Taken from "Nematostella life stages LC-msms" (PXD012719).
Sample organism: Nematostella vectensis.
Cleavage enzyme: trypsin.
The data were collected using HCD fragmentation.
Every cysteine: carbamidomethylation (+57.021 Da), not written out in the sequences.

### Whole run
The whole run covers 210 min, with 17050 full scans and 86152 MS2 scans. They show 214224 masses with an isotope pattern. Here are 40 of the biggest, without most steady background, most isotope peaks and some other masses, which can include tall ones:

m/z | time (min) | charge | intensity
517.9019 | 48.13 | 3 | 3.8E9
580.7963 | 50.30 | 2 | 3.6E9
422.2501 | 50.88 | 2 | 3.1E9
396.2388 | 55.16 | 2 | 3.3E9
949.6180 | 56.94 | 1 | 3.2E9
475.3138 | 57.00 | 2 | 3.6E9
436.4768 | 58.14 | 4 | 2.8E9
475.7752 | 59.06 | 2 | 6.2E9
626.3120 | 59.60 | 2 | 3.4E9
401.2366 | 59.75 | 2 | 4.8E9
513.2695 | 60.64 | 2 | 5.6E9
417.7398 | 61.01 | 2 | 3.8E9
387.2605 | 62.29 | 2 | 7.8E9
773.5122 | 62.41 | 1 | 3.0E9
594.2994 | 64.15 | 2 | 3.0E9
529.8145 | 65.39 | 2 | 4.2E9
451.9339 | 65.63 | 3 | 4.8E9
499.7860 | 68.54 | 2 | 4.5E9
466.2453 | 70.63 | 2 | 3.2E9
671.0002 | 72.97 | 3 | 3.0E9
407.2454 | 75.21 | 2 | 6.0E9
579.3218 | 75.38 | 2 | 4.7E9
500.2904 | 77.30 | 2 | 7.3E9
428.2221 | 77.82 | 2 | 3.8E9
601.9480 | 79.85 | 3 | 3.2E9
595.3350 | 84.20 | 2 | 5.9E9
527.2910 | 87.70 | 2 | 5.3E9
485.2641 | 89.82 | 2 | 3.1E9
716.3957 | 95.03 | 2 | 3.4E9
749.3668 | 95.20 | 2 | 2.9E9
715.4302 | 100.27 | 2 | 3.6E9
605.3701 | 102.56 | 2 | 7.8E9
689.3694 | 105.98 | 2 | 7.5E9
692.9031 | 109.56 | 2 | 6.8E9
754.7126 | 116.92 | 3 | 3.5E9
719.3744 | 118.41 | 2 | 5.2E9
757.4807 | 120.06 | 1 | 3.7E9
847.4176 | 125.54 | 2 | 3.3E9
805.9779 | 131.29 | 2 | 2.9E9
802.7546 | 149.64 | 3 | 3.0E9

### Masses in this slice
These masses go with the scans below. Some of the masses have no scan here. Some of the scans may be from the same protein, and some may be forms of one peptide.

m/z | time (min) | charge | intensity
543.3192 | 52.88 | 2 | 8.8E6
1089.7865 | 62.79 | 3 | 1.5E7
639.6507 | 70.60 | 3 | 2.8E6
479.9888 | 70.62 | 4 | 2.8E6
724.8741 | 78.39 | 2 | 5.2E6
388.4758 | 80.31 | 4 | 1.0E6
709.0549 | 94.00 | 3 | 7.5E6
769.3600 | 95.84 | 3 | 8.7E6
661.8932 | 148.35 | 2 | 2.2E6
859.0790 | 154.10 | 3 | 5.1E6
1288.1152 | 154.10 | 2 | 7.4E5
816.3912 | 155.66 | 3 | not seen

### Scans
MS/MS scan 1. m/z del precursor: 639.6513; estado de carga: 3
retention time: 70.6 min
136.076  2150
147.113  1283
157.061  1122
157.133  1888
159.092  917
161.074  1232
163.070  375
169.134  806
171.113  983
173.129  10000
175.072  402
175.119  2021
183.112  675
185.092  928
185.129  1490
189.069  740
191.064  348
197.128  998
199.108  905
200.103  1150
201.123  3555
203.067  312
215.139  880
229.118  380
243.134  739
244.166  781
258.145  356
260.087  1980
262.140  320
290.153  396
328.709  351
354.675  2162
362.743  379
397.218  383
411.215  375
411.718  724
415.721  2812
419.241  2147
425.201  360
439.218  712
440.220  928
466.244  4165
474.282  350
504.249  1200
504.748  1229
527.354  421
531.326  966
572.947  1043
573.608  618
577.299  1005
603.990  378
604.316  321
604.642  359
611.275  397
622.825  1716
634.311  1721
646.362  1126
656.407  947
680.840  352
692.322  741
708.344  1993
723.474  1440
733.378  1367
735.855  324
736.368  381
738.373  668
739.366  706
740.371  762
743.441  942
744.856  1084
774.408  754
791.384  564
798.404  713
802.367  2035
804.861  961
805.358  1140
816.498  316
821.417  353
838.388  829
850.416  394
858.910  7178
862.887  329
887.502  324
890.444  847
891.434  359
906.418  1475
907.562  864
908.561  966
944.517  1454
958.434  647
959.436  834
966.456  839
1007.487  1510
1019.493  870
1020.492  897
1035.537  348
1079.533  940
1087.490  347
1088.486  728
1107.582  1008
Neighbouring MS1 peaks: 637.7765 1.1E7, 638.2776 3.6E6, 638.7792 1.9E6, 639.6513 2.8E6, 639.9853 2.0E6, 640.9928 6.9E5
Call: TVLDEDHYGLQDIKDR, confident
Protein: endopeptidase La (NEMVEDRAFT_v1g136650, A7SXE9)
Fragment assignments: 136.076 = Y immonium | 173.129 = a2 | 175.119 = y1 | 183.112 = b2-H2O | 201.123 = b2 | 531.326 = y4 | 572.947 = y14 3+ | 622.825 = y10 2+ | 646.362 = y5 | 735.855 = y12-H2O 2+ | 744.856 = y12 2+ | 774.408 = y6 | 802.367 = y13 2+ | 850.416 = y14-NH3 2+ | 858.910 = y14 2+ | 887.502 = y7 | 944.517 = y8 | 1107.582 = y9
Likely co-fragmented peptide: RVHGEEIADPSPVGLLPK [z=3] - 147.113 = y1 | 244.166 = y2 | 527.354 = y5 | 708.344 = b6 | 723.474 = y7 | 907.562 = y9 | 1007.487 = b9

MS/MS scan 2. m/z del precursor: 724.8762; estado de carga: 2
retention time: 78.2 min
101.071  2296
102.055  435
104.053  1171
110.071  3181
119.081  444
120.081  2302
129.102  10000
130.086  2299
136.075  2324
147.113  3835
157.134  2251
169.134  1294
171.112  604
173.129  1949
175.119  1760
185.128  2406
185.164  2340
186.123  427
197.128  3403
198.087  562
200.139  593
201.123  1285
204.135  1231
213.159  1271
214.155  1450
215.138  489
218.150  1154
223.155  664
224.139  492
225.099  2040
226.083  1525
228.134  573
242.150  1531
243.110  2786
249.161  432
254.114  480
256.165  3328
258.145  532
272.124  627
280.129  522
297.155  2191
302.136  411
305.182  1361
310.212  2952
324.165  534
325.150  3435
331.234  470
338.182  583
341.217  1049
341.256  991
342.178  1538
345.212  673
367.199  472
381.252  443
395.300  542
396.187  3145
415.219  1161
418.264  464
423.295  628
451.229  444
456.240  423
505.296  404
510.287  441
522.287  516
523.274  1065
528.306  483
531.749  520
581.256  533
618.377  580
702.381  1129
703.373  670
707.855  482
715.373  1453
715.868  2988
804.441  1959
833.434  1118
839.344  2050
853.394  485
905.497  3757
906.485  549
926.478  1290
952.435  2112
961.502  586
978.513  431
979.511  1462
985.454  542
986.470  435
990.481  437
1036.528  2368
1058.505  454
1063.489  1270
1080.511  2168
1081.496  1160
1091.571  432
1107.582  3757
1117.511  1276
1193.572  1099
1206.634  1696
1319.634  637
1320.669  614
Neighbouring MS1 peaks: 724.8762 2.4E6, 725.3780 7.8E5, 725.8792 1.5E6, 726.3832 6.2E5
Call: QNVAMTGELSLTGK, confident
Protein: endopeptidase La (NEMVEDRAFT_v1g136650, A7SXE9)
Fragment assignments: 101.071 = a1 | 102.055 = E immonium | 104.053 = M immonium | 129.102 = y1-H2O | 130.086 = y1-NH3 | 147.113 = y1 | 186.123 = y2-H2O | 204.135 = y2 | 225.099 = b2-H2O | 226.083 = b2-NH3 | 243.110 = b2 | 305.182 = y3 | 324.165 = b3-H2O | 325.150 = b3-NH3 | 342.178 = b3 | 396.187 = b4-NH3 | 418.264 = y4 | 505.296 = y5 | 618.377 = y6 | 715.868 = parent-H2O 2+ | 804.441 = y8 | 905.497 = y9 | 1036.528 = y10 | 1107.582 = y11 | 1206.634 = y12 | 1320.669 = y13

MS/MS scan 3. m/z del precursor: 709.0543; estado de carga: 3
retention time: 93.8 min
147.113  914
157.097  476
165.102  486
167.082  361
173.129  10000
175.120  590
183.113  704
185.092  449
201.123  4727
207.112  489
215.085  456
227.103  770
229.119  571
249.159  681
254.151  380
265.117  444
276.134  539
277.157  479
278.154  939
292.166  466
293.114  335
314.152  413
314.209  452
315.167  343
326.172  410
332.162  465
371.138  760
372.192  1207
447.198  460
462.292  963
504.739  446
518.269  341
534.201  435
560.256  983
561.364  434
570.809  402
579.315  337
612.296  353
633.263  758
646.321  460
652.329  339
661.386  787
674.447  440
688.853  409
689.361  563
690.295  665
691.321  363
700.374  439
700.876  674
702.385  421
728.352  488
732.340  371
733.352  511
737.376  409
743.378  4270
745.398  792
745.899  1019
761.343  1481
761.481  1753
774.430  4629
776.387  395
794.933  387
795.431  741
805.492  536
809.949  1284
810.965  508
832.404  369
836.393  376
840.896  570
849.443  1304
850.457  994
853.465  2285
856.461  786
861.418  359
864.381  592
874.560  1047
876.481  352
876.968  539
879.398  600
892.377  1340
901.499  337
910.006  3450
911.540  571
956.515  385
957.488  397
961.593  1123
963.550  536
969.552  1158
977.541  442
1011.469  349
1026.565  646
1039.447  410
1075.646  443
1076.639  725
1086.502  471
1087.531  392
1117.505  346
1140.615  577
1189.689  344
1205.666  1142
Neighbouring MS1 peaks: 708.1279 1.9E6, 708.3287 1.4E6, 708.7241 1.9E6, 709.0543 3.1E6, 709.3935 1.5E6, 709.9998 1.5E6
Call: unknown

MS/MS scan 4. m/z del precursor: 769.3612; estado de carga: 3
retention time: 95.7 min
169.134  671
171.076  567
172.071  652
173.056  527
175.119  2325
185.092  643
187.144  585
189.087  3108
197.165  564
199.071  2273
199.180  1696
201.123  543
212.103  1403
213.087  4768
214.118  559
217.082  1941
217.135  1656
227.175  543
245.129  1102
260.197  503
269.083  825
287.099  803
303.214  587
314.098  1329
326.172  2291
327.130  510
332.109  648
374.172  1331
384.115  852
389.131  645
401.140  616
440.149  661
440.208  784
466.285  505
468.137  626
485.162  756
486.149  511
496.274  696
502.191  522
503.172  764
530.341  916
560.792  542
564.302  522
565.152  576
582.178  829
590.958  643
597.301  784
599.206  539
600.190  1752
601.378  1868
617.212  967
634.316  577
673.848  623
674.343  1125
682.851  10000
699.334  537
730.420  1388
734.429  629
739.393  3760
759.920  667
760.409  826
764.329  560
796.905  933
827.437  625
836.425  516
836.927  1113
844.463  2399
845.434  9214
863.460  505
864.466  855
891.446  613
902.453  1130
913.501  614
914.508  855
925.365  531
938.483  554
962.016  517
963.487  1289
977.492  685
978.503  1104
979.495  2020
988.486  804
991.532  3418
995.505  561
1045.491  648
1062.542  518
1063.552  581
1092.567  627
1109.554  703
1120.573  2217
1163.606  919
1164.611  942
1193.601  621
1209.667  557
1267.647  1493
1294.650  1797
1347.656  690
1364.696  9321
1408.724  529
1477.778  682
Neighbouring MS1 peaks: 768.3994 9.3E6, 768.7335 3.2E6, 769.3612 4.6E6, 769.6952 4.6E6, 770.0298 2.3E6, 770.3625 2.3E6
Call: DTDGNNPDLPFEFNEANLKR, confident
Protein: NADH dehydrogenase [ubiquinone] flavoprotein 2, mitochondrial (NEMVEDRAFT_v1g90754, A7RRK0)
Fragment assignments: 172.071 = int(GN) | 173.056 = int(DG) | 175.119 = y1 | 185.092 = int(PD-CO) | 189.087 = a2 | 199.071 = b2-H2O | 212.103 = int(NP) | 213.087 = int(PD) | 217.082 = b2 | 217.135 = int(PF-CO) | 245.129 = int(PF) | 287.099 = int(DGN) | 303.214 = y2 | 314.098 = b3-H2O | 326.172 = int(PDL) | 327.130 = int(NPD) | 332.109 = b3 | 374.172 = int(PFE) | 389.131 = b4 | 401.140 = int(DGNN) | 485.162 = b5-H2O | 486.149 = b5-NH3 | 496.274 = y8 2+ | 503.172 = b5 | 530.341 = y4 | 560.792 = y9 2+ | 599.206 = b6-H2O | 600.190 = b6-NH3 | 601.378 = y5 | 617.212 = b6 | 673.848 = y11-H2O 2+ | 674.343 = y11-NH3 2+ | 682.851 = y11 2+ | 699.334 = int(PDLPFE) | 730.420 = y6 | 739.393 = y12 2+ | 764.329 = int(PFEFNE) | 796.905 = y13 2+ | 827.437 = y7-NH3 | 836.425 = y14-H2O 2+ | 836.927 = y14-NH3 2+ | 844.463 = y7 | 845.434 = y14 2+ | 902.453 = y15 2+ | 991.532 = y8 | 1045.491 = y18 2+ | 1120.573 = y9 | 1267.647 = y10 | 1364.696 = y11 | 1477.778 = y12

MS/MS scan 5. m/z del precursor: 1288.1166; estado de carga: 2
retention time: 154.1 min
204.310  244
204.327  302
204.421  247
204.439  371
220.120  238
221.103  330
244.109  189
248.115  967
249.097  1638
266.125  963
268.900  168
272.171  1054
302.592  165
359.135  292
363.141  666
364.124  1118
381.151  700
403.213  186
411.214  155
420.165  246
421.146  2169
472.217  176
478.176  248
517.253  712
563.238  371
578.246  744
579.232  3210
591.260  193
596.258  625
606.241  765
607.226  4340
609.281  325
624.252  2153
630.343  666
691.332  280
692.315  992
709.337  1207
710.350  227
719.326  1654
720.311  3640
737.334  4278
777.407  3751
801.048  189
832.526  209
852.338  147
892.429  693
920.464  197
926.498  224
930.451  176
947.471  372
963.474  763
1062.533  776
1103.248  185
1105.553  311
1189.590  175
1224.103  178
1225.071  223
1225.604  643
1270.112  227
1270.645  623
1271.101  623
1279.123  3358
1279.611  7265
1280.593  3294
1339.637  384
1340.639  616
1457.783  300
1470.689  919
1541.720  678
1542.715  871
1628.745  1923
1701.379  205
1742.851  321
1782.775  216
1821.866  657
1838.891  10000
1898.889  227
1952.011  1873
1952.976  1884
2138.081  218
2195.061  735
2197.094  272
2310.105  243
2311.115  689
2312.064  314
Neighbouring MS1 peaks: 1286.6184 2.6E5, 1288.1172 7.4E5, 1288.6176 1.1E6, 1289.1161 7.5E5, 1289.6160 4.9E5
Call: QHDGWLPISAMNYVADFLNMPR, confident
Protein: NADH dehydrogenase [ubiquinone] flavoprotein 2, mitochondrial (NEMVEDRAFT_v1g90754, A7RRK0)
Fragment assignments: 244.109 = int(GW) | 248.115 = b2-H2O | 249.097 = b2-NH3 | 266.125 = b2 | 272.171 = y2 | 359.135 = int(DGW) | 363.141 = b3-H2O | 364.124 = b3-NH3 | 381.151 = b3 | 403.213 = y3 | 420.165 = b4-H2O | 421.146 = b4-NH3 | 472.217 = int(DGWL) | 517.253 = y4 | 596.258 = a5 | 606.241 = b5-H2O | 607.226 = b5-NH3 | 624.252 = b5 | 630.343 = y5 | 709.337 = a6 | 719.326 = b6-H2O | 720.311 = b6-NH3 | 737.334 = b6 | 777.407 = y6 | 892.429 = y7 | 930.451 = b8-NH3 | 947.471 = b8 | 963.474 = y8 | 1062.533 = y9 | 1105.553 = b10 | 1224.103 = y21 2+ | 1225.604 = y10 | 1279.123 = parent-H2O 2+ | 1279.611 = parent-NH3 2+ | 1339.637 = y11 | 1340.639 = y11 isotope | 1470.689 = y12 | 1541.720 = y13 | 1542.715 = y13 isotope | 1628.745 = y14 | 1821.866 = y16-NH3 | 1838.891 = y16 | 2138.081 = y18 | 2195.061 = y19 | 2310.105 = y20

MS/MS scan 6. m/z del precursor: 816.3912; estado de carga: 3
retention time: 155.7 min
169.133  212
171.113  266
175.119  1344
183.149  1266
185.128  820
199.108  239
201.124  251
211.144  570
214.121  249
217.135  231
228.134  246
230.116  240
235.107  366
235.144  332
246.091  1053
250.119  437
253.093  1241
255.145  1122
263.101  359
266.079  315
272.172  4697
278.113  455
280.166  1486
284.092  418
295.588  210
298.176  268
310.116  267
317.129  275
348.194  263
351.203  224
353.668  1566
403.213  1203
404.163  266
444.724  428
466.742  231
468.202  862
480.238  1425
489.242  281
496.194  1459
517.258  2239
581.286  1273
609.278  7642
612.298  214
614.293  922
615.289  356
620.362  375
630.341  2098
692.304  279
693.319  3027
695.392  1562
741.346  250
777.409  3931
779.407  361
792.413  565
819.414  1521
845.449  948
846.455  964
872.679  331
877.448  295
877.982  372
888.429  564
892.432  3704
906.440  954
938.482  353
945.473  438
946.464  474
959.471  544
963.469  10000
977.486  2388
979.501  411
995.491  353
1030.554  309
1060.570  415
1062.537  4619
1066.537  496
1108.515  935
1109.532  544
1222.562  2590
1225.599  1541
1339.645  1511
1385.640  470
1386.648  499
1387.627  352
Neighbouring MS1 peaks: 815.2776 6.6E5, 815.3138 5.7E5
Compared with scan 5, the neutral mass is about 128.07 Da lighter. Recurring here: scan 5's y4, y5, y6, y7, y8, y9, y10 and y11. Moved by the same mass: that scan's b5 to 496.194 (b4 here), b6 to 609.278 (b5 here), b8 to 819.414 (b7 here), b10 to 977.486 (b9 here).
Call: HDGWLPISAMNYVADFLNMPR, confident
Protein: NADH dehydrogenase [ubiquinone] flavoprotein 2, mitochondrial (NEMVEDRAFT_v1g90754, A7RRK0)
Fragment assignments: 171.113 = int(VA) | 175.119 = y1 | 183.149 = int(LP-CO) | 201.124 = int(IS) | 211.144 = int(LP) | 228.134 = int(LN) | 235.107 = int(DF-CO) | 246.091 = int(MN) | 250.119 = int(NY-CO) | 253.093 = b2 | 255.145 = y2-NH3 | 263.101 = int(DF) | 272.172 = y2 | 278.113 = int(NY) | 280.166 = int(PIS-H2O) | 298.176 = int(PIS) | 310.116 = b3 | 317.129 = int(AMN) | 353.668 = b6 2+ | 403.213 = y3 | 444.724 = b8-H2O 2+ | 468.202 = a4 | 480.238 = b9-H2O 2+ | 489.242 = b9 2+ | 496.194 = b4 | 517.258 = y4 | 581.286 = a5 | 609.278 = b5 | 614.293 = int(PISAMN) | 630.341 = y5 | 693.319 = b12 2+ | 777.409 = y6 | 819.414 = b7 | 888.429 = b8-H2O | 892.432 = y7 | 906.440 = b8 | 945.473 = y8-H2O | 959.471 = b9-H2O | 963.469 = y8 | 977.486 = b9 | 1062.537 = y9 | 1108.515 = b10 | 1222.562 = b11 | 1225.599 = y10 | 1339.645 = y11 | 1385.640 = b12 | 1386.648 = b12 isotope

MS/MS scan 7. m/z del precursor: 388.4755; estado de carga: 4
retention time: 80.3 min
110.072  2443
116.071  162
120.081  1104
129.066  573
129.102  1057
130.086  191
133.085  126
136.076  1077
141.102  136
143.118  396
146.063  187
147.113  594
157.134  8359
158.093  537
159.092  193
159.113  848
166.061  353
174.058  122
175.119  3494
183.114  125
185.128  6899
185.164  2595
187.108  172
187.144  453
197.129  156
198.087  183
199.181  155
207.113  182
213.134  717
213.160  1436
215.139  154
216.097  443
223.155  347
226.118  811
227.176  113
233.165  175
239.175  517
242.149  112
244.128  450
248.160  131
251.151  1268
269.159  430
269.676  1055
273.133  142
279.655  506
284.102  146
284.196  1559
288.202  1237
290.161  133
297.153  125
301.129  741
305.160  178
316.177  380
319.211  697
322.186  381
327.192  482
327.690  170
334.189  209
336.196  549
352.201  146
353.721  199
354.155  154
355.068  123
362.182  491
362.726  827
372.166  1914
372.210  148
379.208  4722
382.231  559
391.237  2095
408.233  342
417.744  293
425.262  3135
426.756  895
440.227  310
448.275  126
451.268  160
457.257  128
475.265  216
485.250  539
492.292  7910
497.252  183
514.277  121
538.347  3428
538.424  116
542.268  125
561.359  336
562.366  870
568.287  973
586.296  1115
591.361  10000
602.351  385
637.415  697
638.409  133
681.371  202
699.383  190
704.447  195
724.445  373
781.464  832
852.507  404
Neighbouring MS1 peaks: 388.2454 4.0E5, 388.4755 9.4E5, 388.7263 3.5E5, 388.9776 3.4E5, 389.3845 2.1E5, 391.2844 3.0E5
Call: AYHLTLAGSVLHLR, confident
Protein: Glutamine amidotransferase type-2 domain-containing protein (NEMVEDRAFT_v1g240001, A7RQM6)
Fragment assignments: 110.072 = H immonium | 136.076 = Y immonium | 158.093 = y1-NH3 | 175.119 = y1 | 198.087 = int(AGS-H2O) | 207.113 = a2 | 213.134 = y3 2+ | 216.097 = int(AGS) | 226.118 = int(GSV-H2O) | 242.149 = int(LAG) | 244.128 = int(GSV) | 269.676 = y4 2+ | 288.202 = y2 | 319.211 = y5 2+ | 334.189 = int(HLT-H2O) | 352.201 = int(HLT) | 353.721 = y6-H2O 2+ | 354.155 = b3-H2O | 362.726 = y6 2+ | 372.166 = b3 | 382.231 = y7-H2O 2+ | 391.237 = y7 2+ | 408.233 = y3-NH3 | 425.262 = y3 | 426.756 = y8 2+ | 457.257 = a4 | 485.250 = b4 | 538.347 = y4 | 568.287 = b5-H2O | 586.296 = b5 | 637.415 = y5 | 681.371 = b6-H2O | 699.383 = b6 | 724.445 = y6 | 781.464 = y7 | 852.507 = y8

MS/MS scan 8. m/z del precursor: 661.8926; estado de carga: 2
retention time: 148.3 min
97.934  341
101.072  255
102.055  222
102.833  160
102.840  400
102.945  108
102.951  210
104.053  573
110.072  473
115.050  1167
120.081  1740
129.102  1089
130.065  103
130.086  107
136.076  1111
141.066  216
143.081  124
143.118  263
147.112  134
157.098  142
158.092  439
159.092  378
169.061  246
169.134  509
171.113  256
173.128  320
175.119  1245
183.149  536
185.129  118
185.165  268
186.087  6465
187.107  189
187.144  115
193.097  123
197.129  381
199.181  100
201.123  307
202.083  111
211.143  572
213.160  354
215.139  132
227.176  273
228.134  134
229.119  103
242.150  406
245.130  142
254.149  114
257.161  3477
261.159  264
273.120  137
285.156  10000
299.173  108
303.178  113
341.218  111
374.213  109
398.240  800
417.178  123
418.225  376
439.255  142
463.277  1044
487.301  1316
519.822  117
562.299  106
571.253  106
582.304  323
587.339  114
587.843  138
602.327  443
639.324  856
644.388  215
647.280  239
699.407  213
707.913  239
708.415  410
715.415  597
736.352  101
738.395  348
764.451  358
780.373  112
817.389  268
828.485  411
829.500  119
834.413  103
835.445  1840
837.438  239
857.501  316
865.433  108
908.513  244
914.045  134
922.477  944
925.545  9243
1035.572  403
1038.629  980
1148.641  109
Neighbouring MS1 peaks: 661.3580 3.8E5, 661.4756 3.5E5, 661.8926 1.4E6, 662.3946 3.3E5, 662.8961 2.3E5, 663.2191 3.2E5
Call: [Carbamyl]-AAVIPLLDLAQR, probable
Protein: NADH dehydrogenase [ubiquinone] flavoprotein 2, mitochondrial (NEMVEDRAFT_v1g90754, A7RRK0)
Fragment assignments: 101.072 = Q immonium | 115.050 = b1 | 143.118 = int(AV-CO) | 158.092 = a2 | 171.113 = int(AV) | 175.119 = y1 | 183.149 = int(IP-CO) | 185.129 = int(LA) | 185.165 = int(VI-CO) | 186.087 = b2 | 199.181 = int(LL-CO) | 201.123 = int(LD-CO) | 211.143 = int(IP) | 213.160 = int(VI) | 227.176 = int(LL) | 229.119 = int(LD) | 257.161 = a3 | 285.156 = b3 | 303.178 = y2 | 374.213 = y3 | 398.240 = b4 | 439.255 = int(PLLD) | 463.277 = y8 2+ | 487.301 = y4 | 519.822 = y9 2+ | 602.327 = y5 | 715.415 = y6 | 908.513 = y8-NH3 | 925.545 = y8 | 1038.629 = y9

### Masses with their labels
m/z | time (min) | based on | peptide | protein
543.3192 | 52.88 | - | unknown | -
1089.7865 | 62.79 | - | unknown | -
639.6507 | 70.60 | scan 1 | TVLDEDHYGLQDIKDR | endopeptidase La (A7SXE9)
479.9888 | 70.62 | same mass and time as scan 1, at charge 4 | TVLDEDHYGLQDIKDR | endopeptidase La (A7SXE9)
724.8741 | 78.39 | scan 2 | QNVAMTGELSLTGK | endopeptidase La (A7SXE9)
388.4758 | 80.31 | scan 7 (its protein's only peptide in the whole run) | AYHLTLAGSVLHLR | Glutamine amidotransferase type-2 domain-containing protein (A7RQM6) (rests on one peptide)
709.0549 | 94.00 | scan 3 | unknown | -
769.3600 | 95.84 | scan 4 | DTDGNNPDLPFEFNEANLKR | NADH dehydrogenase [ubiquinone] flavoprotein 2, mitochondrial (A7RRK0)
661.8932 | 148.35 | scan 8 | [Carbamyl]-AAVIPLLDLAQR | NADH dehydrogenase [ubiquinone] flavoprotein 2, mitochondrial (A7RRK0)
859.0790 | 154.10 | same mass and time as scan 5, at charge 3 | QHDGWLPISAMNYVADFLNMPR | NADH dehydrogenase [ubiquinone] flavoprotein 2, mitochondrial (A7RRK0)
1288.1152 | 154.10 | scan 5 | QHDGWLPISAMNYVADFLNMPR | NADH dehydrogenase [ubiquinone] flavoprotein 2, mitochondrial (A7RRK0)
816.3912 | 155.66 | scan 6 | HDGWLPISAMNYVADFLNMPR | NADH dehydrogenase [ubiquinone] flavoprotein 2, mitochondrial (A7RRK0)

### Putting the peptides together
- Scans 1 and 2: 2 peptides of endopeptidase La (NEMVEDRAFT_v1g136650, A7SXE9). These scans cover residues 368-383 and 751-764 of its 825 residues.
- Scans 4, 5, 6 and 8: 4 peptides of NADH dehydrogenase [ubiquinone] flavoprotein 2, mitochondrial (NEMVEDRAFT_v1g90754, A7RRK0). These scans cover residues 19-38 and 53-86 of its 202 residues.